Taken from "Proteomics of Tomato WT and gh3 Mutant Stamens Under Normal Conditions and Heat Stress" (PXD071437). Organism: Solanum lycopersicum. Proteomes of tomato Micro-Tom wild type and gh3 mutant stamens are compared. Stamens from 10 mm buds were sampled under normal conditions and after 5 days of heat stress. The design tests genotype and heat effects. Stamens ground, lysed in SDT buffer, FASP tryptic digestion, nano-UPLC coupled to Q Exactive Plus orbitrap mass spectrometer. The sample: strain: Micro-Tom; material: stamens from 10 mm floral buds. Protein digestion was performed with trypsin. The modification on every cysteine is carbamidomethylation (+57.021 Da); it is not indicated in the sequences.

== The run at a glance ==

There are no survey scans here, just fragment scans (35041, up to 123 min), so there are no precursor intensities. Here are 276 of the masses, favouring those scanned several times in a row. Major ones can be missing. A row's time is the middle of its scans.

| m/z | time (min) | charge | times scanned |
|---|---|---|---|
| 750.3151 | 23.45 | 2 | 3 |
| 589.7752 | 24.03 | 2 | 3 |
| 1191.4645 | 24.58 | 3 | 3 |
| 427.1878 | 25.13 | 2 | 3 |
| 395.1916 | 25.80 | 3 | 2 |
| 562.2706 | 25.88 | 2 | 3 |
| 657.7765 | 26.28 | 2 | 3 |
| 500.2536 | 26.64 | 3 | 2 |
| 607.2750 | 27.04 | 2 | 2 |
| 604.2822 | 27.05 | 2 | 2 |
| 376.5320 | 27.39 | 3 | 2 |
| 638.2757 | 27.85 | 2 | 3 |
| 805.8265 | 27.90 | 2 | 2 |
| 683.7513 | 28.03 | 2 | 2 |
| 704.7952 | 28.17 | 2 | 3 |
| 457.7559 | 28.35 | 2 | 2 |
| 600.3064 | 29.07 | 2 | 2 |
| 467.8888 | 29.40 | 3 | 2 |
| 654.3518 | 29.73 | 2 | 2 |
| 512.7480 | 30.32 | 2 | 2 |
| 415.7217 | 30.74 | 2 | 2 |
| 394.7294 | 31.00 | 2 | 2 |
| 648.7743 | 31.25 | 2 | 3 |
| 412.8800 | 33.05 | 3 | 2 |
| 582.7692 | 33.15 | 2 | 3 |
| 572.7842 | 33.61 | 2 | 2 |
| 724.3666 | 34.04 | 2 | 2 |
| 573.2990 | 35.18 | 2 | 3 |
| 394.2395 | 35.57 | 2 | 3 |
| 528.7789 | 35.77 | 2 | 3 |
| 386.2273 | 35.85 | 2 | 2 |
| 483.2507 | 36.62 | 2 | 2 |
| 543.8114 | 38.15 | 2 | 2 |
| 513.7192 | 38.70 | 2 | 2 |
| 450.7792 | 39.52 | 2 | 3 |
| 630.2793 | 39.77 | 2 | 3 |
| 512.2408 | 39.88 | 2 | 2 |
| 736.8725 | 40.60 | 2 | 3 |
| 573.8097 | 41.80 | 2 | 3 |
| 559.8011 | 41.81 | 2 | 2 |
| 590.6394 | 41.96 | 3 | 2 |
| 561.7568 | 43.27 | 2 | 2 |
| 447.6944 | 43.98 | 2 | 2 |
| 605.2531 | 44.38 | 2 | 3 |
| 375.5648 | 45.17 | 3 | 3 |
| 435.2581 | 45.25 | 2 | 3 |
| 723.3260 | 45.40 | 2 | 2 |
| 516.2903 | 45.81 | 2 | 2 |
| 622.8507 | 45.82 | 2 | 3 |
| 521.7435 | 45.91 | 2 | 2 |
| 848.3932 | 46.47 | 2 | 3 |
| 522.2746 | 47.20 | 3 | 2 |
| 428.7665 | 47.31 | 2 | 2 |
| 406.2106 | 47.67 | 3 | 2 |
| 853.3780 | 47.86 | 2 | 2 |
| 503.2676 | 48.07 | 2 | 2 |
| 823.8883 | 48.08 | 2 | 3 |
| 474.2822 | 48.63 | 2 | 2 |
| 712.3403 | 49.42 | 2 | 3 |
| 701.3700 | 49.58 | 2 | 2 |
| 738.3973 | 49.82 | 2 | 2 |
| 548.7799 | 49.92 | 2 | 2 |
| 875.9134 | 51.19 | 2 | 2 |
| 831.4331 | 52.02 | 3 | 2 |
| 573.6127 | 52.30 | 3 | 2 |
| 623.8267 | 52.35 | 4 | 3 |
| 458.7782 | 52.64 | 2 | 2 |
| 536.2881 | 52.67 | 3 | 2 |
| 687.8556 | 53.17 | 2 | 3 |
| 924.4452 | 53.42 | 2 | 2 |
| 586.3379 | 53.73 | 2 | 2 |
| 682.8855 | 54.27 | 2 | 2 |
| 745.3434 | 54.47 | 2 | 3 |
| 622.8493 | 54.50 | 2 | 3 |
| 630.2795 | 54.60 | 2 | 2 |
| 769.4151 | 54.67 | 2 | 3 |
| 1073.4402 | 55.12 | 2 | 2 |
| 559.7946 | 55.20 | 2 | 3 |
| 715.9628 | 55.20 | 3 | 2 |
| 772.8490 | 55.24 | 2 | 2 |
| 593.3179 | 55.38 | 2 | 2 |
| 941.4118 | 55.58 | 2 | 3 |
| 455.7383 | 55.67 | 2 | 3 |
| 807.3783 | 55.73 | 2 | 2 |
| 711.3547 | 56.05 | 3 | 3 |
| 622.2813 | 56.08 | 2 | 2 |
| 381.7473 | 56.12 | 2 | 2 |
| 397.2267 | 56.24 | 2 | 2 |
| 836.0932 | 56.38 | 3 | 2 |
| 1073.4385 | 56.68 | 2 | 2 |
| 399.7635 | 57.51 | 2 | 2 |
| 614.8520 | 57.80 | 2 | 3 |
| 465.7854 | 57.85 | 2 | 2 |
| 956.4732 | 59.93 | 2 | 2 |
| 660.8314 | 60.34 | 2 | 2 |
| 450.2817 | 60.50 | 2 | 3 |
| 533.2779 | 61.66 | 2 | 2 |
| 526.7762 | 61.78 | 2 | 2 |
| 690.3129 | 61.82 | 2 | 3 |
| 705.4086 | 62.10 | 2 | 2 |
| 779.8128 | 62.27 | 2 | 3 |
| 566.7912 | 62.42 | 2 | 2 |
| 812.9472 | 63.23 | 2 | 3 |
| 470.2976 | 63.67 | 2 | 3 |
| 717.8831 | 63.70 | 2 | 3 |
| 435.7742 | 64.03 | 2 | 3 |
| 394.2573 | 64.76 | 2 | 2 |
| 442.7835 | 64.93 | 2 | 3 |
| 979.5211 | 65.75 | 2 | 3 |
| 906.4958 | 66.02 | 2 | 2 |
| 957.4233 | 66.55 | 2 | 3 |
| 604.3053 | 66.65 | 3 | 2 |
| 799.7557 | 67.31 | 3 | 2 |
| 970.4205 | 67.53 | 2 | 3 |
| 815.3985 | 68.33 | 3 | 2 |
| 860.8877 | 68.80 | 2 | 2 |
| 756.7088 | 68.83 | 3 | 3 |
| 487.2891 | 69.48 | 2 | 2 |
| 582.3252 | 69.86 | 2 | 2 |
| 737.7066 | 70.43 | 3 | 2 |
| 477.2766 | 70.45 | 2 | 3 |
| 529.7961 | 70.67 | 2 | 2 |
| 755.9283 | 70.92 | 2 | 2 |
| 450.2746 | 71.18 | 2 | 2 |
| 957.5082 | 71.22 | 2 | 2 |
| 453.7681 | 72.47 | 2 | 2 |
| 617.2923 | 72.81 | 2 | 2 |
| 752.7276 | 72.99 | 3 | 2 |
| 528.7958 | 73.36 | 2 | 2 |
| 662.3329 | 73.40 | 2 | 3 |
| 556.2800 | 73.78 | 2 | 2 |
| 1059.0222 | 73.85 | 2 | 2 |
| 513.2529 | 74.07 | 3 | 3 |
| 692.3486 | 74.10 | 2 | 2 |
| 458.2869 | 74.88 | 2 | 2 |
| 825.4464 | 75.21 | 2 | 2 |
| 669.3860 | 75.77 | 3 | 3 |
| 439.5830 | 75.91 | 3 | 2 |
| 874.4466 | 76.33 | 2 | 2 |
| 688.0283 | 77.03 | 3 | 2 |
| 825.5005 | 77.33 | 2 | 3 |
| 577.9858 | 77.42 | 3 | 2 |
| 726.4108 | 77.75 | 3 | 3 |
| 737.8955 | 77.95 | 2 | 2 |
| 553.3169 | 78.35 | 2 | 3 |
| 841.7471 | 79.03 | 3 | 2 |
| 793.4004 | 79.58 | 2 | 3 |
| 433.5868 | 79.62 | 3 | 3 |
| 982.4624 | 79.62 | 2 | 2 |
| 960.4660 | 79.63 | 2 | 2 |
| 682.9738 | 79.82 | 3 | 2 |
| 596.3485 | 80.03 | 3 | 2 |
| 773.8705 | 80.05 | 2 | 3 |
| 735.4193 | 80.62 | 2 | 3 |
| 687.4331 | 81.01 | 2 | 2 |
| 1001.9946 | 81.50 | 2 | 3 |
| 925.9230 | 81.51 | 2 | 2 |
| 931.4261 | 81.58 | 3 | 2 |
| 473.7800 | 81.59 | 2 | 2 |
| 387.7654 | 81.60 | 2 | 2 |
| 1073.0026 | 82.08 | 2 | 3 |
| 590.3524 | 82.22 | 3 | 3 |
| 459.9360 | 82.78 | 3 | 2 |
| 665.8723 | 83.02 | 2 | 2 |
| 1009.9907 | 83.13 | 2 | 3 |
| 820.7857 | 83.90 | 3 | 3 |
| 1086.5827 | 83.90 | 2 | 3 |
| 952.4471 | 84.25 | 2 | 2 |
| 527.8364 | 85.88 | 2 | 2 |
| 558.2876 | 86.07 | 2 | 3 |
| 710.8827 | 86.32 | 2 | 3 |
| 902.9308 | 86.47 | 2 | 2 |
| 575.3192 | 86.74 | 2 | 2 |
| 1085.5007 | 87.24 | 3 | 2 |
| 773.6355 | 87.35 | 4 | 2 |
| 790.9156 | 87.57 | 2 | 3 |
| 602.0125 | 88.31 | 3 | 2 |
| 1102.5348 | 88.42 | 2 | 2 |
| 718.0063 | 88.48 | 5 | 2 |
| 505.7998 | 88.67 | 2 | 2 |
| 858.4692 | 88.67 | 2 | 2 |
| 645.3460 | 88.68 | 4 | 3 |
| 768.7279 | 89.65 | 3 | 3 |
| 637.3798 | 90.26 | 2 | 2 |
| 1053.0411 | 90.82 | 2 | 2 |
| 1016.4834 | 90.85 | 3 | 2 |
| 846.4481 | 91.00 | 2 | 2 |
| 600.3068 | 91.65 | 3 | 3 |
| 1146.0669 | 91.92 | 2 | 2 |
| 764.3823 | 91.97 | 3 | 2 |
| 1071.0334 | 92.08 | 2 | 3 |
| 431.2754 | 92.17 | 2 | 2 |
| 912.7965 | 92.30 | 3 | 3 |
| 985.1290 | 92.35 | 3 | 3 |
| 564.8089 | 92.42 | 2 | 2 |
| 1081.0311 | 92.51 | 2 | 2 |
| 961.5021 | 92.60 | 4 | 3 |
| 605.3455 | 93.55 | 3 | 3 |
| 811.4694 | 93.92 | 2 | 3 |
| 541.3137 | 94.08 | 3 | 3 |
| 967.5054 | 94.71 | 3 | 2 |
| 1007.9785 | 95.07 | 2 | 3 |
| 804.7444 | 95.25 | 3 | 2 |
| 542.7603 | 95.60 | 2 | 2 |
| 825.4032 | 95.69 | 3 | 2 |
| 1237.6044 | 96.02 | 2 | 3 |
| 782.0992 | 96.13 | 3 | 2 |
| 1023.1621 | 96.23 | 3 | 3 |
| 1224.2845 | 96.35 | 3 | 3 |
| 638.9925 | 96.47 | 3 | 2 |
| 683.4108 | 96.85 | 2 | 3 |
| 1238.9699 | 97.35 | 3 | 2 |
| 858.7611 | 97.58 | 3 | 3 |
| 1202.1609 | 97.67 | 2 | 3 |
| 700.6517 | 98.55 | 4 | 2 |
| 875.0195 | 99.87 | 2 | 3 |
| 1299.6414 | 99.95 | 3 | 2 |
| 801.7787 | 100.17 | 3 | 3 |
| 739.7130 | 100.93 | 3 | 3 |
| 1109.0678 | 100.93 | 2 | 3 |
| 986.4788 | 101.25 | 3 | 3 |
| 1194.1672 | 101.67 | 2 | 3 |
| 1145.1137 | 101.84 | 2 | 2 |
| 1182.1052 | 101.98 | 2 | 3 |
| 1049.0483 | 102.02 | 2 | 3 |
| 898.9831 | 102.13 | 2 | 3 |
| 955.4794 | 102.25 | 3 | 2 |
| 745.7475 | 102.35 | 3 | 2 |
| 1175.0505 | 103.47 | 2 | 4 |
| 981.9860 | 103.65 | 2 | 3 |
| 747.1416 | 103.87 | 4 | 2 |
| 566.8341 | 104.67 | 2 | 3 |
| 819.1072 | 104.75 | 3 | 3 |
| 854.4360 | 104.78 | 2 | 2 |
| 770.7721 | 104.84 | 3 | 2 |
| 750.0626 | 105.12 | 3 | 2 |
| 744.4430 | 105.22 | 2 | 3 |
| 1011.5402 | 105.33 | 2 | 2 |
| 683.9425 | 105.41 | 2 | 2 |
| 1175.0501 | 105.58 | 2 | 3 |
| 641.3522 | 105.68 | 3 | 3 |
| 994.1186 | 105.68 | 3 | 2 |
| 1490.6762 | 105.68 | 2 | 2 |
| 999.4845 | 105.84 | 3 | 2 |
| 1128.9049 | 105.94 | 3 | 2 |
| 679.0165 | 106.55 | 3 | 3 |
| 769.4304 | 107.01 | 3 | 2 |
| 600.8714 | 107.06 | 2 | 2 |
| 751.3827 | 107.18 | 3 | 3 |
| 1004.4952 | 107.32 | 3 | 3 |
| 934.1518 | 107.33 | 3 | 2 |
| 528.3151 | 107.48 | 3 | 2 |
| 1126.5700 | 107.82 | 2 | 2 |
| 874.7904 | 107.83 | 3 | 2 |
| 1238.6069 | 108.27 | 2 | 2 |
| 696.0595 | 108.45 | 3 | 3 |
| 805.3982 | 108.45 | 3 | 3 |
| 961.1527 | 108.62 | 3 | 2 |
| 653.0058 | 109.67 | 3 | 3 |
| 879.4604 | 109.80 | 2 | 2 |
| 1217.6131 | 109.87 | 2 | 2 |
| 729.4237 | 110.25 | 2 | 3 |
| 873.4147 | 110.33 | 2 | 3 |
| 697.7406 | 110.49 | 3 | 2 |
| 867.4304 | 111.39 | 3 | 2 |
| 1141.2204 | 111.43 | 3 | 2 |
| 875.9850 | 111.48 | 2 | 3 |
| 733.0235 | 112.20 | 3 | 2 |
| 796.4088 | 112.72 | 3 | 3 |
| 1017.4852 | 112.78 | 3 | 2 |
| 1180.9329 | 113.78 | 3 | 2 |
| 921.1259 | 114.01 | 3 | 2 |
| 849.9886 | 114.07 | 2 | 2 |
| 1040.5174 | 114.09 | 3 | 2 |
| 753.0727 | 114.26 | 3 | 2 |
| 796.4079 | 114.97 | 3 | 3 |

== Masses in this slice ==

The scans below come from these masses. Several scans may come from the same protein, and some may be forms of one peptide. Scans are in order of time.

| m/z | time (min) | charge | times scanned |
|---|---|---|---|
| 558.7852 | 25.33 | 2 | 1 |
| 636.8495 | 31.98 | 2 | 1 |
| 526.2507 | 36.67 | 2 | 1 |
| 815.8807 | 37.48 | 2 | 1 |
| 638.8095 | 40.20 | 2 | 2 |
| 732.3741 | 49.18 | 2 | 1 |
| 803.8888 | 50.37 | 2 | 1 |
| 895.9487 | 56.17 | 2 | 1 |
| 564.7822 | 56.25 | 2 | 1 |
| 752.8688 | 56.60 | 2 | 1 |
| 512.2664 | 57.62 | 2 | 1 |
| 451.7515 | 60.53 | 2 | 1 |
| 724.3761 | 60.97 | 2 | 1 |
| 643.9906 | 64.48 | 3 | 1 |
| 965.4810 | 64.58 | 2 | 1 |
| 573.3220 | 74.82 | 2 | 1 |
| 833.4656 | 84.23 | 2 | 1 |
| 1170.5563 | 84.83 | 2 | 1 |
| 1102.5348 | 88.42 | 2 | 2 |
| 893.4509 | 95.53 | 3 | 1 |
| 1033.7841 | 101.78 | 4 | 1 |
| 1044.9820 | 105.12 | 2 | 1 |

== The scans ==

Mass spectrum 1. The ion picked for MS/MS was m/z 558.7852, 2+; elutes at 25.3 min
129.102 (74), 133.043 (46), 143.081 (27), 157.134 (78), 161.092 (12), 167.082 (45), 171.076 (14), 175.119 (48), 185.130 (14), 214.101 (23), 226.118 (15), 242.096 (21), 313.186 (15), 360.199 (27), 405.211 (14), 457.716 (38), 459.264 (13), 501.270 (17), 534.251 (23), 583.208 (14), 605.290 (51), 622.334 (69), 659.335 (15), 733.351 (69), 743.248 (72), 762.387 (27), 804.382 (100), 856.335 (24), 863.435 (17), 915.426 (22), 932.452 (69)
ID: ALQAQAETER
Confidence: confident, 99%
Fragment matches:
129.102 74 none
133.043 46 none
143.081 27 none
157.134 78 a2
161.092 12 none
167.082 45 none
171.076 14 none
175.119 48 y1
185.130 14 b2
214.101 23 none
226.118 15 none
242.096 21 none
313.186 15 b3
360.199 27 none
405.211 14 y3
457.716 38 y8-H2O²⁺
459.264 13 none
501.270 17 none
534.251 23 y4
583.208 14 none
605.290 51 y5
622.334 69 none
659.335 15 none
733.351 69 y6
743.248 72 none
762.387 27 none
804.382 100 y7
856.335 24 none
863.435 17 none
915.426 22 y8-NH3
932.452 69 y8

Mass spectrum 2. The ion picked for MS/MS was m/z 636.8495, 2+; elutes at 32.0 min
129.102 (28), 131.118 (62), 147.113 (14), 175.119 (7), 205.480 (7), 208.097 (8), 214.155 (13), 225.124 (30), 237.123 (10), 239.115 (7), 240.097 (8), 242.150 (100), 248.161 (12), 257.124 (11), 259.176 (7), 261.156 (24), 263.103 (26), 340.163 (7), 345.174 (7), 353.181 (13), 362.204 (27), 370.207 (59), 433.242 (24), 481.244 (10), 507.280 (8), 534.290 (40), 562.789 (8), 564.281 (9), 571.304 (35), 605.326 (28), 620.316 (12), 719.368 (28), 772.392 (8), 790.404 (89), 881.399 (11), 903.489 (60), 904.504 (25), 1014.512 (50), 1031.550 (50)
ID: IQQLANATANTK
Confidence: confident, 99%
Fragment matches:
129.102 28 y1-H2O
131.118 62 none
147.113 14 y1
175.119 7 none
205.480 7 none
208.097 8 none
214.155 13 a2
225.124 30 b2-NH3
237.123 10 none
239.115 7 none
240.097 8 none
242.150 100 b2
248.161 12 y2
257.124 11 int. QQ
259.176 7 none
261.156 24 none
263.103 26 none
340.163 7 none
345.174 7 y3-NH3
353.181 13 b3-NH3
362.204 27 y3
370.207 59 b3
433.242 24 y4
481.244 10 none
507.280 8 none
534.290 40 y5
562.789 8 none
564.281 9 none
571.304 35 y11-H2O²⁺
605.326 28 y6
620.316 12 none
719.368 28 y7
772.392 8 y8-H2O
790.404 89 y8
881.399 11 none
903.489 60 y9
904.504 25 none
1014.512 50 none
1031.550 50 y10

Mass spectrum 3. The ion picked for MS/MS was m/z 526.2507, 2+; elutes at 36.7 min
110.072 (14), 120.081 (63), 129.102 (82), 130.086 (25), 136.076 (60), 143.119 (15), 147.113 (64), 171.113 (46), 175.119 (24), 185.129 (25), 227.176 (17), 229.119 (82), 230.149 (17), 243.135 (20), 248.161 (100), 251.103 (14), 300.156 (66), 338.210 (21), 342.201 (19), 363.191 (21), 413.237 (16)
ID: KQESDTDTK
Confidence: possible, 60%
Close rivals: anything else - possible, 40%
Fragment matches:
110.072 14 none
120.081 63 none
129.102 82 y1-H2O
130.086 25 y1-NH3
136.076 60 none
143.119 15 none
147.113 64 y1
171.113 46 none
175.119 24 none
185.129 25 none
227.176 17 none
229.119 82 none
230.149 17 y2-H2O
243.135 20 none
248.161 100 y2
251.103 14 none
300.156 66 none
338.210 21 none
342.201 19 none
363.191 21 y3
413.237 16 none

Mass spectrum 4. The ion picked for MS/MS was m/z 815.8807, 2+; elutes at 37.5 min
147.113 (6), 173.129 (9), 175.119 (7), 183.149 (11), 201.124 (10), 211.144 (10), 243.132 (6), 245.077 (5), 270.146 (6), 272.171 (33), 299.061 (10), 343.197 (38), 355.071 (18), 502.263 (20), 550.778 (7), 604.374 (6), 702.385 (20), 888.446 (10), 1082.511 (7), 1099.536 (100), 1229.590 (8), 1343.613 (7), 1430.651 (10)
ID: VTSDEPNGESITEPR
Confidence: confident, 99%
Fragment matches:
147.113 6 none
173.129 9 a2
175.119 7 y1
183.149 11 none
201.124 10 b2
211.144 10 none
243.132 6 none
245.077 5 int. DE
270.146 6 b3-H2O
272.171 33 y2
299.061 10 none
343.197 38 none
355.071 18 none
502.263 20 y4
550.778 7 none
604.374 6 none
702.385 20 y6
888.446 10 y8
1082.511 7 y10-NH3
1099.536 100 y10
1229.590 8 none
1343.613 7 y12
1430.651 10 y13

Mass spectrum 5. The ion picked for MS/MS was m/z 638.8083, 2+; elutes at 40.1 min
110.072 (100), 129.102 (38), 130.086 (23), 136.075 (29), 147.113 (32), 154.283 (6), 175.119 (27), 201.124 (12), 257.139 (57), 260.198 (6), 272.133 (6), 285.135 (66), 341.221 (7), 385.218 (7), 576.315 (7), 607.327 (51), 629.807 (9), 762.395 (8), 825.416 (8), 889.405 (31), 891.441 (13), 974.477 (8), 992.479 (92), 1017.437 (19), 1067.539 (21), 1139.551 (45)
ID: HFTETCVLNR
Confidence: confident, 99%
Fragment matches:
110.072 100 imm(H)
129.102 38 none
130.086 23 none
136.075 29 none
147.113 32 none
154.283 6 none
175.119 27 y1
201.124 12 none
257.139 57 a2
260.198 6 none
272.133 6 y2-NH3
285.135 66 b2
341.221 7 none
385.218 7 y3-NH3
576.315 7 none
607.327 51 none
629.807 9 parent-H2O²⁺
762.395 8 y6
825.416 8 none
889.405 31 none
891.441 13 y7
974.477 8 y8-H2O
992.479 92 y8
1017.437 19 none
1067.539 21 none
1139.551 45 y9

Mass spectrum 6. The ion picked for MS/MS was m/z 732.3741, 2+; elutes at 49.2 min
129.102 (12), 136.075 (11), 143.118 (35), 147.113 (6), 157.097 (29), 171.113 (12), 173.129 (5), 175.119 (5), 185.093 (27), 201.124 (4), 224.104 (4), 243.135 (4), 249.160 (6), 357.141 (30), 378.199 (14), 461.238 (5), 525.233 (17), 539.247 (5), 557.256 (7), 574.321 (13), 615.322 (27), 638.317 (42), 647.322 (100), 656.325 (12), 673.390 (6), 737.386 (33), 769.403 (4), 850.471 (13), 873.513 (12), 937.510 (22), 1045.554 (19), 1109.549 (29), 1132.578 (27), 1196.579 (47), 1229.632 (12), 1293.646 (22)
ID: AVPSGDSLVIM[+15.9949]GSSK
Confidence: confident, 99%
Fragment matches:
129.102 12 y1-H2O
136.075 11 none
143.118 35 a2
147.113 6 y1
157.097 29 int. PS-CO
171.113 12 b2
173.129 5 int. SL-CO
175.119 5 none
185.093 27 int. PS
201.124 4 int. SL
224.104 4 none
243.135 4 none
249.160 6 none
357.141 30 int. PSGD
378.199 14 y4
461.238 5 y5-CH4SO
525.233 17 y5
539.247 5 none
557.256 7 int. PSGDSL
574.321 13 y6-CH4SO
615.322 27 y13-CH4SO²⁺
638.317 42 y6
647.322 100 y13²⁺
656.325 12 none
673.390 6 y7-CH4SO
737.386 33 y7
769.403 4 none
850.471 13 y8
873.513 12 none
937.510 22 y9
1045.554 19 y11-CH4SO
1109.549 29 y11
1132.578 27 y12-CH4SO
1196.579 47 y12
1229.632 12 y13-CH4SO
1293.646 22 y13

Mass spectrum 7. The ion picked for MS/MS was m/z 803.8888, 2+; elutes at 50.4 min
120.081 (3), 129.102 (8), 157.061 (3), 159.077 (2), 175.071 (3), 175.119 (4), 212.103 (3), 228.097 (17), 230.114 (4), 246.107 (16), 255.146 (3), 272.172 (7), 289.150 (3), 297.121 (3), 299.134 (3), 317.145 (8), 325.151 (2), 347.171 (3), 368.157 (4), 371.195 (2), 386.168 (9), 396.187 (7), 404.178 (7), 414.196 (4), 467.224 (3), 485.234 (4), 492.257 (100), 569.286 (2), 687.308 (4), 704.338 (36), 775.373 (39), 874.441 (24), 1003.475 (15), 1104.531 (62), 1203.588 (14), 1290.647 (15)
ID: SSAASVTEVAPDPYGR
Confidence: confident, 99%
Fragment matches:
120.081 3 none
129.102 8 none
157.061 3 b2-H2O
159.077 2 int. SA
175.071 3 b2
175.119 4 y1
212.103 3 int. SAA-H2O
228.097 17 b3-H2O
230.114 4 int. SAA
246.107 16 b3
255.146 3 none
272.172 7 none
289.150 3 a4
297.121 3 none
299.134 3 b4-H2O
317.145 8 b4
325.151 2 none
347.171 3 none
368.157 4 none
371.195 2 none
386.168 9 b5-H2O
396.187 7 none
404.178 7 b5
414.196 4 none
467.224 3 none
485.234 4 b6-H2O
492.257 100 y4
569.286 2 none
687.308 4 y6-NH3
704.338 36 y6
775.373 39 y7
874.441 24 y8
1003.475 15 y9
1104.531 62 y10
1203.588 14 y11
1290.647 15 none

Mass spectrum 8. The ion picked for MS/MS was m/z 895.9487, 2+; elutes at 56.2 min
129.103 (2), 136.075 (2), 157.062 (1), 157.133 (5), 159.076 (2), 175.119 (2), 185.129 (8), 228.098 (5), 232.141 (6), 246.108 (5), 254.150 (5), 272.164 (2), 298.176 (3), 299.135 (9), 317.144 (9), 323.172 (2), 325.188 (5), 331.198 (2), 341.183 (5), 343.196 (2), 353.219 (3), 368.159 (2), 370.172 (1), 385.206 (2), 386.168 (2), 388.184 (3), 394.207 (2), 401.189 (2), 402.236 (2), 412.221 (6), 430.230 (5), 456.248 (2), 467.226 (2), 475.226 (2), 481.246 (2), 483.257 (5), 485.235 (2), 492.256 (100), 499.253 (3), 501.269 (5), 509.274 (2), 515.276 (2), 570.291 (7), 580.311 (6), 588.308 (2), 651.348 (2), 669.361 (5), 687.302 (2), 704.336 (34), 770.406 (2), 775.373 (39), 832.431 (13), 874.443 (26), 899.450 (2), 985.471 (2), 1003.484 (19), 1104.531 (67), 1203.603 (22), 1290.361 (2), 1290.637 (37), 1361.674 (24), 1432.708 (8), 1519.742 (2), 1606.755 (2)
Against scan 7, this peptide measures about 184.12 Da heavier. Shared peaks include that scan's y1, y4, y6, y7, y8, y9, y10 and y11. Shifted by that mass: scan 7's b3 to 430.230 (b5 here), b4 to 501.269 (b6 here).
ID: LASSAASVTEVAPDPYGR
Confidence: confident, 99%
Fragment matches:
129.103 2 none
136.075 2 imm(Y)
157.062 1 none
157.133 5 a2
159.076 2 int. AS
175.119 2 y1
185.129 8 b2
228.098 5 int. ASS-H2O
232.141 6 y2
246.108 5 int. ASS
254.150 5 b3-H2O
272.164 2 b3
298.176 3 none
299.135 9 none
317.144 9 int. ASSA
323.172 2 none
325.188 5 none
331.198 2 none
341.183 5 b4-H2O
343.196 2 none
353.219 3 none
368.159 2 none
370.172 1 none
385.206 2 none
386.168 2 none
388.184 3 none
394.207 2 none
401.189 2 none
402.236 2 a5
412.221 6 b5-H2O
430.230 5 b5
456.248 2 none
467.226 2 none
475.226 2 y4-NH3
481.246 2 none
483.257 5 b6-H2O
485.235 2 none
492.256 100 y4
499.253 3 none
501.269 5 b6
509.274 2 none
515.276 2 none
570.291 7 b7-H2O
580.311 6 none
588.308 2 none
651.348 2 none
669.361 5 b8-H2O
687.302 2 none
704.336 34 y6
770.406 2 b9-H2O
775.373 39 y7
832.431 13 none
874.443 26 y8
899.450 2 b10-H2O
985.471 2 y9-H2O
1003.484 19 y9
1104.531 67 y10
1203.603 22 y11
1290.361 2 none
1290.637 37 y12
1361.674 24 y13
1432.708 8 y14
1519.742 2 y15
1606.755 2 none

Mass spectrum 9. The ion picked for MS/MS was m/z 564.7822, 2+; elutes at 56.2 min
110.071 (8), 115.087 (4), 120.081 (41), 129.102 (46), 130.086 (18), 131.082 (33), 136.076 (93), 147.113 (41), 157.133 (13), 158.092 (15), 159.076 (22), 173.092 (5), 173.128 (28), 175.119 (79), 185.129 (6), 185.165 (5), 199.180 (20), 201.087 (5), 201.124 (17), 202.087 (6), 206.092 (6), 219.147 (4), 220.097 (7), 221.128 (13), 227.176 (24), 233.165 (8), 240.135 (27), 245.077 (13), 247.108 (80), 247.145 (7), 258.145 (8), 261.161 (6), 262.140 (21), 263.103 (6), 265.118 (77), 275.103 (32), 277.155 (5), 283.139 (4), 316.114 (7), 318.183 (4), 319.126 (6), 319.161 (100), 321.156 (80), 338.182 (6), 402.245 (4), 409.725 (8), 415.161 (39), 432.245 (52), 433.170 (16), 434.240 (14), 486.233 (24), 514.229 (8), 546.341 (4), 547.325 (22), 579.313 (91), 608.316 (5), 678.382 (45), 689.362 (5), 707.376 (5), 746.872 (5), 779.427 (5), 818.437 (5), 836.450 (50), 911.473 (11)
ID: EYGTVFIGDK
Confidence: confident, 99%
Fragment matches:
110.071 8 none
115.087 4 none
120.081 41 imm(F)
129.102 46 y1-H2O
130.086 18 y1-NH3
131.082 33 int. GT-CO
136.076 93 imm(Y)
147.113 41 y1
157.133 13 none
158.092 15 none
159.076 22 int. GT
173.092 5 none
173.128 28 int. TV-CO
175.119 79 none
185.129 6 none
185.165 5 none
199.180 20 none
201.087 5 none
201.124 17 int. TV
202.087 6 none
206.092 6 none
219.147 4 int. VF-CO
220.097 7 none
221.128 13 none
227.176 24 none
233.165 8 int. FI-CO
240.135 27 int. GTV-H2O
245.077 13 none
247.108 80 none
247.145 7 int. VF
258.145 8 int. GTV
261.161 6 int. FI
262.140 21 y2
263.103 6 none
265.118 77 a2
275.103 32 b2-H2O
277.155 5 none
283.139 4 none
316.114 7 none
318.183 4 int. FIG
319.126 6 none
319.161 100 y3
321.156 80 none
338.182 6 none
402.245 4 none
409.725 8 y8-H2O²⁺
415.161 39 none
432.245 52 y4
433.170 16 b4-H2O
434.240 14 none
486.233 24 none
514.229 8 none
546.341 4 none
547.325 22 none
579.313 91 y5
608.316 5 none
678.382 45 y6
689.362 5 none
707.376 5 none
746.872 5 none
779.427 5 y7
818.437 5 y8-H2O
836.450 50 y8
911.473 11 none

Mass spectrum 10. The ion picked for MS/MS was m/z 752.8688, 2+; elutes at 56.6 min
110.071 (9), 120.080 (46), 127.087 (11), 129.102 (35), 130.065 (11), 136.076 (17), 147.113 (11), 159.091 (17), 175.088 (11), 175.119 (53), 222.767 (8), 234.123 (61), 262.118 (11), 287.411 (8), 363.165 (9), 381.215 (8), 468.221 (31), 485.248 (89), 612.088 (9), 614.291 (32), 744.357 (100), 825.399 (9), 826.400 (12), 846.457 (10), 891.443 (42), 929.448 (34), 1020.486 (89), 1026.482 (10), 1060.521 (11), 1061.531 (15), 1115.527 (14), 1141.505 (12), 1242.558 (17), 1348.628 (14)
ID: RGGVDEPFAWQSR
Confidence: confident, 99%
Fragment matches:
110.071 9 none
120.080 46 imm(F)
127.087 11 none
129.102 35 none
130.065 11 none
136.076 17 none
147.113 11 none
159.091 17 imm(W)
175.088 11 none
175.119 53 y1
222.767 8 none
234.123 61 none
262.118 11 none
287.411 8 none
363.165 9 none
381.215 8 none
468.221 31 b5-NH3
485.248 89 b5
612.088 9 none
614.291 32 b6
744.357 100 parent-NH3²⁺
825.399 9 none
826.400 12 none
846.457 10 none
891.443 42 y7
929.448 34 b9
1020.486 89 y8
1026.482 10 none
1060.521 11 none
1061.531 15 none
1115.527 14 b10
1141.505 12 none
1242.558 17 none
1348.628 14 y12

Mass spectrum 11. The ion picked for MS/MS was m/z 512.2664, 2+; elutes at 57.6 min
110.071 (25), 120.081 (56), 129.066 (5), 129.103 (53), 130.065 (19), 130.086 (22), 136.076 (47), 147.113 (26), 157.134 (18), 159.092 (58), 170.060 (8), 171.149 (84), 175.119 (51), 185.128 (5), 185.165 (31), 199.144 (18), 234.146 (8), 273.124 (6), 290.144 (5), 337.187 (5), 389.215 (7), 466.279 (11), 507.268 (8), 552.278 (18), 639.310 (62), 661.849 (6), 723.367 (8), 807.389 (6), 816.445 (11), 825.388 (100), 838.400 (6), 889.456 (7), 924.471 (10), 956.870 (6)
ID: VVWSYVDR
Confidence: confident, 99%
Fragment matches:
110.071 25 none
120.081 56 none
129.066 5 none
129.103 53 none
130.065 19 none
130.086 22 none
136.076 47 imm(Y)
147.113 26 none
157.134 18 none
159.092 58 imm(W)
170.060 8 none
171.149 84 a2
175.119 51 y1
185.128 5 none
185.165 31 none
199.144 18 b2
234.146 8 none
273.124 6 none
290.144 5 y2
337.187 5 none
389.215 7 y3
466.279 11 none
507.268 8 none
552.278 18 y4
639.310 62 y5
661.849 6 none
723.367 8 none
807.389 6 none
816.445 11 none
825.388 100 y6
838.400 6 none
889.456 7 none
924.471 10 none
956.870 6 none

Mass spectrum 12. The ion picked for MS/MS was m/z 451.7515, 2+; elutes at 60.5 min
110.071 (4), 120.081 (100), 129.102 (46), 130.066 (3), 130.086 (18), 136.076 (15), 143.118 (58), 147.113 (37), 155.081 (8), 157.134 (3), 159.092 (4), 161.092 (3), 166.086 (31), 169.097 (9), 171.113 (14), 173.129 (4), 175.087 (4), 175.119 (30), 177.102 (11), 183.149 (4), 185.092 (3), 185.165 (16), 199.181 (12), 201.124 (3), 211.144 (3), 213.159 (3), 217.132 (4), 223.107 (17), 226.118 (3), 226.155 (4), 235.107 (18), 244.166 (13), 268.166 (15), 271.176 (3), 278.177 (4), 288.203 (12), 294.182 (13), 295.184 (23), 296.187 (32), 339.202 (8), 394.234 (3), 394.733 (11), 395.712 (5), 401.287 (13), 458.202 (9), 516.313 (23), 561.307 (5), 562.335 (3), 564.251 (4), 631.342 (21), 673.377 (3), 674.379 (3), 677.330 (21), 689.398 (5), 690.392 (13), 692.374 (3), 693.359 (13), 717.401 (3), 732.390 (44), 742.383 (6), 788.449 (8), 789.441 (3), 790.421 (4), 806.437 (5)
ID: GLTDDILR
Confidence: confident, 99%
Fragment matches:
110.071 4 none
120.081 100 none
129.102 46 none
130.066 3 none
130.086 18 none
136.076 15 none
143.118 58 a2
147.113 37 none
155.081 8 none
157.134 3 none
159.092 4 none
161.092 3 none
166.086 31 none
169.097 9 none
171.113 14 b2
173.129 4 none
175.087 4 none
175.119 30 y1
177.102 11 none
183.149 4 none
185.092 3 none
185.165 16 none
199.181 12 none
201.124 3 none
211.144 3 none
213.159 3 none
217.132 4 none
223.107 17 none
226.118 3 none
226.155 4 none
235.107 18 none
244.166 13 a3
268.166 15 none
271.176 3 y2-NH3
278.177 4 none
288.203 12 y2
294.182 13 none
295.184 23 none
296.187 32 none
339.202 8 none
394.234 3 none
394.733 11 none
395.712 5 none
401.287 13 y3
458.202 9 none
516.313 23 y4
561.307 5 none
562.335 3 none
564.251 4 none
631.342 21 y5
673.377 3 none
674.379 3 none
677.330 21 none
689.398 5 none
690.392 13 none
692.374 3 none
693.359 13 none
717.401 3 none
732.390 44 y6
742.383 6 none
788.449 8 none
789.441 3 none
790.421 4 none
806.437 5 none

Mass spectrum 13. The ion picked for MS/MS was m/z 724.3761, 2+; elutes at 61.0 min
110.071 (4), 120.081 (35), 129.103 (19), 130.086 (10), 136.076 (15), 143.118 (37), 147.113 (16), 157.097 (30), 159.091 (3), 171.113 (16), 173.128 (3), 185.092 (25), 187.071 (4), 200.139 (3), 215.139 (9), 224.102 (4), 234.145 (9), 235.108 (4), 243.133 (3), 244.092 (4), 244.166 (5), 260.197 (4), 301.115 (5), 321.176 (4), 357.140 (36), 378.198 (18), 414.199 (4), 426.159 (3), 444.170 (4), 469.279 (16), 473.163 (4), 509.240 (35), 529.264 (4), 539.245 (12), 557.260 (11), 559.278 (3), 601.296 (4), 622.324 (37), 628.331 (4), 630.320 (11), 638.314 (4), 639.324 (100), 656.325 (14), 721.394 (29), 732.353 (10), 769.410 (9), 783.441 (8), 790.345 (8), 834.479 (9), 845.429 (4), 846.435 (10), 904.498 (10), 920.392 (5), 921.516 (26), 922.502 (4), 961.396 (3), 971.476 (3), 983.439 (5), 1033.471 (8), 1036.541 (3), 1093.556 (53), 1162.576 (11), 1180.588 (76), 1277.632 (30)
Against scan 6, the neutral mass is about 16.00 Da lighter. Shared peaks include that scan's b2, y1 and y4. Moved by the same mass: scan 6's y5 to 509.240, y6 to 622.324, y7 to 721.394, y8 to 834.479, y9 to 921.516.
ID: AVPSGDSLVIMGSSK
Confidence: confident, 99%
Fragment matches:
110.071 4 none
120.081 35 none
129.103 19 y1-H2O
130.086 10 y1-NH3
136.076 15 none
143.118 37 a2
147.113 16 y1
157.097 30 int. PS-CO
159.091 3 none
171.113 16 b2
173.128 3 none
185.092 25 int. PS
187.071 4 none
200.139 3 none
215.139 9 none
224.102 4 none
234.145 9 y2
235.108 4 none
243.133 3 none
244.092 4 none
244.166 5 none
260.197 4 none
301.115 5 none
321.176 4 y3
357.140 36 int. PSGD
378.198 18 y4
414.199 4 none
426.159 3 none
444.170 4 int. PSGDS
469.279 16 none
473.163 4 none
509.240 35 y5
529.264 4 none
539.245 12 none
557.260 11 int. PSGDSL
559.278 3 none
601.296 4 none
622.324 37 y6
628.331 4 none
630.320 11 y13-H2O²⁺
638.314 4 none
639.324 100 y13²⁺
656.325 14 none
721.394 29 y7
732.353 10 none
769.410 9 none
783.441 8 none
790.345 8 none
834.479 9 y8
845.429 4 none
846.435 10 none
904.498 10 none
920.392 5 none
921.516 26 y9
922.502 4 none
961.396 3 none
971.476 3 none
983.439 5 none
1033.471 8 none
1036.541 3 y10
1093.556 53 y11
1162.576 11 y12-H2O
1180.588 76 y12
1277.632 30 y13

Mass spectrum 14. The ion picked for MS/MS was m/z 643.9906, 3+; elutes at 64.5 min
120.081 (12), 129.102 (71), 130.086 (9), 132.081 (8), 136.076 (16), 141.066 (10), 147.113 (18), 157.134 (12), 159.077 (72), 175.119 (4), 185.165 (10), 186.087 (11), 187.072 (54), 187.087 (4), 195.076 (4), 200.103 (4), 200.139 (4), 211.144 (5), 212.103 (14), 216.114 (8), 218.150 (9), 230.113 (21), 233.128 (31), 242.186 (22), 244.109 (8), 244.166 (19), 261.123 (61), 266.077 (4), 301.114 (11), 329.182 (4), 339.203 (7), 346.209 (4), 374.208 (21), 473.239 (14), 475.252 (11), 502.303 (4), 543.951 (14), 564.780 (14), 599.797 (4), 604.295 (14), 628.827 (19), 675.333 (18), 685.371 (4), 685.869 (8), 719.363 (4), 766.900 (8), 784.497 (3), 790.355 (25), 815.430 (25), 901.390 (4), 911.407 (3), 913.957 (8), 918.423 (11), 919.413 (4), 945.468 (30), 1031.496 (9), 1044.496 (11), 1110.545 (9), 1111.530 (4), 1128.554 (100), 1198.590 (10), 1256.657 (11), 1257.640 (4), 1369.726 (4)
ID: DANPYLKPLQDAEEQAK
Confidence: confident, 99%
Fragment matches:
120.081 12 none
129.102 71 y1-H2O
130.086 9 y1-NH3
132.081 8 none
136.076 16 imm(Y)
141.066 10 none
147.113 18 y1
157.134 12 none
159.077 72 a2
175.119 4 none
185.165 10 none
186.087 11 int. AN
187.072 54 b2
187.087 4 none
195.076 4 none
200.103 4 int. QA
200.139 4 y2-H2O
211.144 5 int. PL
212.103 14 int. NP
216.114 8 none
218.150 9 y2
230.113 21 none
233.128 31 int. PY-CO
242.186 22 int. LK
244.109 8 none
244.166 19 none
261.123 61 int. PY
266.077 4 none
301.114 11 b3
329.182 4 y3-NH3
339.203 7 int. PLQ
346.209 4 y3
374.208 21 int. PYL
473.239 14 none
475.252 11 y4
502.303 4 int. PYLK
543.951 14 y14³⁺
564.780 14 y10²⁺
599.797 4 none
604.295 14 y5
628.827 19 y11²⁺
675.333 18 y6
685.371 4 y12²⁺
685.869 8 none
719.363 4 b13-H2O²⁺
766.900 8 y13²⁺
784.497 3 none
790.355 25 y7
815.430 25 y14²⁺
901.390 4 y8-NH3
911.407 3 none
913.957 8 none
918.423 11 y8
919.413 4 none
945.468 30 none
1031.496 9 y9
1044.496 11 none
1110.545 9 y10-H2O
1111.530 4 y10-NH3
1128.554 100 y10
1198.590 10 none
1256.657 11 y11
1257.640 4 none
1369.726 4 y12

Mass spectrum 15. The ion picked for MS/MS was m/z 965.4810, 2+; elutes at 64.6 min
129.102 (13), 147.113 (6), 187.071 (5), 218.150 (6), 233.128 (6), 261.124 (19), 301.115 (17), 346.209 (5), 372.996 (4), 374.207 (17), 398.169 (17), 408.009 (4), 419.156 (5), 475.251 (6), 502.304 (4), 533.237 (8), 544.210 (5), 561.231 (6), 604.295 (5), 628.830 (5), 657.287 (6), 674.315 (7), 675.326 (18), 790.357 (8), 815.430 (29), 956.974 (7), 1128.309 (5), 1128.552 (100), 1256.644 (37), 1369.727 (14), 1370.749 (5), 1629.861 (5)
Same neutral mass as scan 14, in a different charge state and at about the same time. Recurring here: that scan's y5, y6, y7, y10, y11, y11²⁺, y12 and y14²⁺.
ID: DANPYLKPLQDAEEQAK
Confidence: confident, 99%
Fragment matches:
129.102 13 y1-H2O
147.113 6 y1
187.071 5 b2
218.150 6 y2
233.128 6 int. PY-CO
261.124 19 int. PY
301.115 17 b3
346.209 5 y3
372.996 4 none
374.207 17 int. PYL
398.169 17 b4
408.009 4 none
419.156 5 none
475.251 6 y4
502.304 4 int. PYLK
533.237 8 a5
544.210 5 b5-NH3
561.231 6 b5
604.295 5 y5
628.830 5 y11²⁺
657.287 6 b6-NH3
674.315 7 b6
675.326 18 y6
790.357 8 y7
815.430 29 y14²⁺
956.974 7 parent-NH3²⁺
1128.309 5 none
1128.552 100 y10
1256.644 37 y11
1369.727 14 y12
1370.749 5 none
1629.861 5 y14

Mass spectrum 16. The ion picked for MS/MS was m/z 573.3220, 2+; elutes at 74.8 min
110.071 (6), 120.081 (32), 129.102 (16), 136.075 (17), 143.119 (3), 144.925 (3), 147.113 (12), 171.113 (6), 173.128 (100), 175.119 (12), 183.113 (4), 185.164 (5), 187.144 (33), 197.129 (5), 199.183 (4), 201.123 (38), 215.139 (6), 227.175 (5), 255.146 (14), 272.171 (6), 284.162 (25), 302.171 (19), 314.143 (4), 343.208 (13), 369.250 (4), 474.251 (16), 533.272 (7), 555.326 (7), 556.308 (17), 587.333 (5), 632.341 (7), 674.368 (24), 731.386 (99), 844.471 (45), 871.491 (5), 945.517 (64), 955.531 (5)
ID: SITLGSLMAPR
Confidence: confident, 99%
Fragment matches:
110.071 6 none
120.081 32 none
129.102 16 none
136.075 17 none
143.119 3 int. LG-CO
144.925 3 none
147.113 12 none
171.113 6 int. LG
173.128 100 a2
175.119 12 y1
183.113 4 b2-H2O
185.164 5 none
187.144 33 int. IT-CO
197.129 5 int. IT-H2O
199.183 4 none
201.123 38 b2
215.139 6 int. IT
227.175 5 none
255.146 14 y2-NH3
272.171 6 y2
284.162 25 b3-H2O
302.171 19 b3
314.143 4 none
343.208 13 y3
369.250 4 none
474.251 16 y4
533.272 7 none
555.326 7 none
556.308 17 none
587.333 5 y5
632.341 7 none
674.368 24 y6
731.386 99 y7
844.471 45 y8
871.491 5 none
945.517 64 y9
955.531 5 none

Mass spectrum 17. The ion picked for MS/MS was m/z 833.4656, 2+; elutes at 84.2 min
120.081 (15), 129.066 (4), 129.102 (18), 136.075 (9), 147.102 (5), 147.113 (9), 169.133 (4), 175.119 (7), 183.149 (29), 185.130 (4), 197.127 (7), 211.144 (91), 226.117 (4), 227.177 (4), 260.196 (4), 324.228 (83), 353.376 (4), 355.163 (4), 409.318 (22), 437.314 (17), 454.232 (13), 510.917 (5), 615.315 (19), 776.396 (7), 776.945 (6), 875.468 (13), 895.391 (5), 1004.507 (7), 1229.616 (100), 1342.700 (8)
ID: LPLLPQEVCGVEALK
Confidence: confident, 99%
Fragment matches:
120.081 15 none
129.066 4 none
129.102 18 y1-H2O
136.075 9 none
147.102 5 none
147.113 9 y1
169.133 4 none
175.119 7 none
183.149 29 a2
185.130 4 int. AL
197.127 7 none
211.144 91 b2
226.117 4 int. PQ
227.177 4 int. LL
260.196 4 y2
324.228 83 b3
353.376 4 none
355.163 4 int. PQE
409.318 22 a4
437.314 17 b4
454.232 13 int. PQEV
510.917 5 none
615.315 19 y11²⁺
776.396 7 y7
776.945 6 none
875.468 13 y8
895.391 5 none
1004.507 7 y9
1229.616 100 y11
1342.700 8 y12

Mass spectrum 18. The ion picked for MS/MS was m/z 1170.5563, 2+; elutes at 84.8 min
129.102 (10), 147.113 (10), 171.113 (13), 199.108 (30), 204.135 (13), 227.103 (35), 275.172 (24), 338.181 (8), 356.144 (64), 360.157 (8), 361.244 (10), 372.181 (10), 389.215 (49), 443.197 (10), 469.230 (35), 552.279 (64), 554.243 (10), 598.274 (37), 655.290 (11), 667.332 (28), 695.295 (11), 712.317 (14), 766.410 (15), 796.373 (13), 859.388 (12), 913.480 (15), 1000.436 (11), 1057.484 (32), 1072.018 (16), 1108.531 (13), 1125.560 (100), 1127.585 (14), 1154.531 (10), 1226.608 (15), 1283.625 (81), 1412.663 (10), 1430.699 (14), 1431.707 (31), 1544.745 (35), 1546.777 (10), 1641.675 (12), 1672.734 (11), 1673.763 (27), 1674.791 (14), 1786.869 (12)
ID: no confident match

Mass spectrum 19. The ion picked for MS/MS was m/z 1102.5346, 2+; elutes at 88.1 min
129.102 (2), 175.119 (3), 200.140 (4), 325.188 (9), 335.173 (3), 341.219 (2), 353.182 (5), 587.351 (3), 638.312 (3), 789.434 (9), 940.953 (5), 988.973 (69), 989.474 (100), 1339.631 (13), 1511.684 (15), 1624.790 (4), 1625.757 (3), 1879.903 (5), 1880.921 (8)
ID: NLPPSAIGDSSNFDAMGLLER
Confidence: probable, 90%
Fragment matches:
129.102 2 none
175.119 3 y1
200.140 4 a2
325.188 9 b3
335.173 3 none
341.219 2 none
353.182 5 int. PPSA
587.351 3 y5
638.312 3 none
789.434 9 y7
940.953 5 none
988.973 69 y19²⁺
989.474 100 y19²⁺ isotope
1339.631 13 y12
1511.684 15 y14
1624.790 4 none
1625.757 3 none
1879.903 5 y18
1880.921 8 y18 isotope

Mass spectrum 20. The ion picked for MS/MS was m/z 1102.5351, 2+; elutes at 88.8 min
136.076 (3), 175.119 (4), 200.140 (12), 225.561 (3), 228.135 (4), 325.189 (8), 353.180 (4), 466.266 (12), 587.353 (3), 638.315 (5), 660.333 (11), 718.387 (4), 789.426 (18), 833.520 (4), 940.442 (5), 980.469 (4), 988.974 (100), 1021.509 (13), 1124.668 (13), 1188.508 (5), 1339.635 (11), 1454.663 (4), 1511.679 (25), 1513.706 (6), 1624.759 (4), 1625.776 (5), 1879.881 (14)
Same precursor as scan 19. The peaks in common include scan 19's b3, y1, y5, y7, y12, y14, y18 and y19²⁺.
ID: NLPPSAIGDSSNFDAMGLLER
Confidence: confident, 99%
Fragment matches:
136.076 3 none
175.119 4 y1
200.140 12 a2
225.561 3 none
228.135 4 b2
325.189 8 b3
353.180 4 int. PPSA
466.266 12 int. PPSAI
587.353 3 y5
638.315 5 none
660.333 11 none
718.387 4 y6
789.426 18 y7
833.520 4 none
940.442 5 y18²⁺
980.469 4 y19-NH3²⁺
988.974 100 y19²⁺
1021.509 13 b11-H2O
1124.668 13 none
1188.508 5 none
1339.635 11 y12
1454.663 4 y13
1511.679 25 y14
1513.706 6 none
1624.759 4 y15
1625.776 5 none
1879.881 14 y18

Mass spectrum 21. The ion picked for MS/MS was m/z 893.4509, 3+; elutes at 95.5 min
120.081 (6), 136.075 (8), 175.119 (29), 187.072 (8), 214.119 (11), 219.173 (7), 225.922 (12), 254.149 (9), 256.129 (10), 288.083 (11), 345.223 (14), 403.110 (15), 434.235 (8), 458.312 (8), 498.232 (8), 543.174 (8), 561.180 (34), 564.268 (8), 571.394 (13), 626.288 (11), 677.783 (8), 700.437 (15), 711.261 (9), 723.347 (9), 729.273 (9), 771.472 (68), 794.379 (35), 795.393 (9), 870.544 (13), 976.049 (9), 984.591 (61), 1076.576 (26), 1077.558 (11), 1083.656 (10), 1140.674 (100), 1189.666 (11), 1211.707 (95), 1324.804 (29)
ID: DGDDASPAPSAAGNQLAGVNVAELLVAR
Confidence: confident, 99%
Fragment matches:
120.081 6 none
136.075 8 none
175.119 29 y1
187.072 8 int. DA
214.119 11 int. VN
219.173 7 none
225.922 12 none
254.149 9 none
256.129 10 int. ASP
288.083 11 b3
345.223 14 y3
403.110 15 b4
434.235 8 none
458.312 8 y4
498.232 8 int. PSAAGN
543.174 8 b6-H2O
561.180 34 b6
564.268 8 none
571.394 13 y5
626.288 11 none
677.783 8 none
700.437 15 y6
711.261 9 b8-H2O
723.347 9 none
729.273 9 b8
771.472 68 y7
794.379 35 none
795.393 9 none
870.544 13 y8
976.049 9 none
984.591 61 y9
1076.576 26 none
1077.558 11 none
1083.656 10 y10
1140.674 100 y11
1189.666 11 none
1211.707 95 y12
1324.804 29 y13

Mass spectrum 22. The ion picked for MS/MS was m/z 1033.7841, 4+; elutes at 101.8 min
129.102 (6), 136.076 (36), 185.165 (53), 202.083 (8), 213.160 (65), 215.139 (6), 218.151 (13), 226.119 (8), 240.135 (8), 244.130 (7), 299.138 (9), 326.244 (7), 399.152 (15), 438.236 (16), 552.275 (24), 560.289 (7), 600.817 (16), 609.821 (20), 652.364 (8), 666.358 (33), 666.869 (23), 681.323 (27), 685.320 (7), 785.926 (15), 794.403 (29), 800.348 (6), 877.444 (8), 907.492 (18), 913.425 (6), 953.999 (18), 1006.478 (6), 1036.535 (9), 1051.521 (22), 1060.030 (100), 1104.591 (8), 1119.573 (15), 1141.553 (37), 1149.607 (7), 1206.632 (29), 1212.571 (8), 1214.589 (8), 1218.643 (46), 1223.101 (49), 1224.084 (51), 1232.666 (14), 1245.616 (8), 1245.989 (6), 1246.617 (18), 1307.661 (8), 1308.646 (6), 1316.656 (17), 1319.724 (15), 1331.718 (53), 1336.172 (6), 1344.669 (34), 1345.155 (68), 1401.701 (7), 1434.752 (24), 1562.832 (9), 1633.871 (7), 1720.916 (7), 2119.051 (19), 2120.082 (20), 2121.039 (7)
ID: IVLEGVDKYSNLIGSVYYPDGESAKDLGLELIENGYAK
Confidence: confident, 99%
Fragment matches:
129.102 6 y1-H2O
136.076 36 imm(Y)
185.165 53 a2
202.083 8 int. SN
213.160 65 b2
215.139 6 none
218.151 13 y2
226.119 8 none
240.135 8 none
244.130 7 int. DK
299.138 9 none
326.244 7 b3
399.152 15 int. PDGE
438.236 16 y4
552.275 24 y5
560.289 7 none
600.817 16 b11-H2O²⁺
609.821 20 b11²⁺
652.364 8 none
666.358 33 b12²⁺
666.869 23 none
681.323 27 y6
685.320 7 none
785.926 15 b15-H2O²⁺
794.403 29 y7
800.348 6 none
877.444 8 none
907.492 18 y8
913.425 6 none
953.999 18 y18²⁺
1006.478 6 none
1036.535 9 y9
1051.521 22 y20-NH3²⁺
1060.030 100 y20²⁺
1104.591 8 b10
1119.573 15 none
1141.553 37 y21²⁺
1149.607 7 y10
1206.632 29 y11
1212.571 8 none
1214.589 8 y22-NH3²⁺
1218.643 46 b11
1223.101 49 y22²⁺
1224.084 51 none
1232.666 14 none
1245.616 8 none
1245.989 6 none
1246.617 18 none
1307.661 8 none
1308.646 6 none
1316.656 17 none
1319.724 15 y12
1331.718 53 b12
1336.172 6 none
1344.669 34 y25²⁺
1345.155 68 none
1401.701 7 none
1434.752 24 y13
1562.832 9 y14
1633.871 7 y15
1720.916 7 y16
2119.051 19 y20
2120.082 20 none
2121.039 7 none

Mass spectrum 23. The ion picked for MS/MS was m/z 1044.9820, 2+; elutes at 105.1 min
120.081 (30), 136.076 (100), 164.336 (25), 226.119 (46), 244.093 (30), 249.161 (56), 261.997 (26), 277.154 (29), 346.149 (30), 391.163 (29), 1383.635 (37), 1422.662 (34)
ID: YLDQFYMLYDDFNITK
Confidence: possible, 60%
Close rivals: anything else - possible, 40%
Fragment matches:
120.081 30 imm(F)
136.076 100 imm(Y)
164.336 25 none
226.119 46 none
244.093 30 int. DQ
249.161 56 a2
261.997 26 none
277.154 29 b2
346.149 30 none
391.163 29 int. DQF
1383.635 37 none
1422.662 34 y11

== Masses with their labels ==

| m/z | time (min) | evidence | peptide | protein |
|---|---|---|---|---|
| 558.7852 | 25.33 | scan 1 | ALQAQAETER | AAA+ ATPase domain-containing protein (A0A3Q7FN40) |
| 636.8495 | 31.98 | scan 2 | IQQLANATANTK | AAA+ ATPase domain-containing protein (A0A3Q7FN40) |
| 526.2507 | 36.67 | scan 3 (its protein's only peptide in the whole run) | KQESDTDTK (uncertain) | HSFA3, if the peptide is right (rests on one peptide) |
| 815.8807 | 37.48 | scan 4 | VTSDEPNGESITEPR | a variant or close relative of Uncharacterized protein (A0A3Q7FTM5) |
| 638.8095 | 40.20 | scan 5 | HFTETCVLNR | a variant or close relative of Uncharacterized protein (A0A3Q7FTM5) |
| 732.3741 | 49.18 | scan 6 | AVPSGDSLVIM[+15.9949]GSSK | Uncharacterized protein (A0A3Q7FTM5) |
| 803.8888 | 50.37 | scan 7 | SSAASVTEVAPDPYGR | Uncharacterized protein (A0A3Q7FTM5) |
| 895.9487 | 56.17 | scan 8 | LASSAASVTEVAPDPYGR | Uncharacterized protein (A0A3Q7FTM5) |
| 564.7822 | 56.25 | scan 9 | EYGTVFIGDK | Uncharacterized protein (A0A3Q7FTM5) |
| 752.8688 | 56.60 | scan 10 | RGGVDEPFAWQSR | Uncharacterized protein (A0A3Q7FTM5) |
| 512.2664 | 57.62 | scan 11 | VVWSYVDR | AAA+ ATPase domain-containing protein (A0A3Q7FN40) |
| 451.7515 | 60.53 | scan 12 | GLTDDILR | AAA+ ATPase domain-containing protein (A0A3Q7FN40) |
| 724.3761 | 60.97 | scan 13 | AVPSGDSLVIMGSSK | Uncharacterized protein (A0A3Q7FTM5) |
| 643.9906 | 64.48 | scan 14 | DANPYLKPLQDAEEQAK | Uncharacterized protein (A0A3Q7FTM5) |
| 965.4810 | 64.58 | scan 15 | DANPYLKPLQDAEEQAK | Uncharacterized protein (A0A3Q7FTM5) |
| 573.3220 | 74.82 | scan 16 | SITLGSLMAPR | Uncharacterized protein (A0A3Q7FTM5) |
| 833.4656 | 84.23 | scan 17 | LPLLPQEVCGVEALK | SPX domain-containing protein (A0A3Q7EKW0) |
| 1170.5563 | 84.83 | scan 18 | unassigned | - |
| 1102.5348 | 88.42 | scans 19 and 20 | NLPPSAIGDSSNFDAMGLLER | Uncharacterized protein (A0A3Q7FTM5) |
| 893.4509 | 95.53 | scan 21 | DGDDASPAPSAAGNQLAGVNVAELLVAR | a variant or close relative of Uncharacterized protein (A0A3Q7FTM5) |
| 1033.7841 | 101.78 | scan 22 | IVLEGVDKYSNLIGSVYYPDGESAKDLGLELIENGYAK | Uncharacterized protein (A0A3Q7FTM5) |
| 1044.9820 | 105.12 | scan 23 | YLDQFYMLYDDFNITK (uncertain) | SPX domain-containing protein (A0A3Q7EKW0), if the peptide is right |

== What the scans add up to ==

- Scans 1, 2, 11 and 12: 4 peptides of AAA+ ATPase domain-containing protein (A0A3Q7FN40). These scans cover residues 126-135, 312-319, 375-386 and 566-573 of its 635 residues.
- Scans 4, 5, 6, 7, 8, 9, 10, 13, 14, 15, 16, 19, 20, 21 and 22: 12 peptides of Uncharacterized protein (A0A3Q7FTM5) or of its close relatives.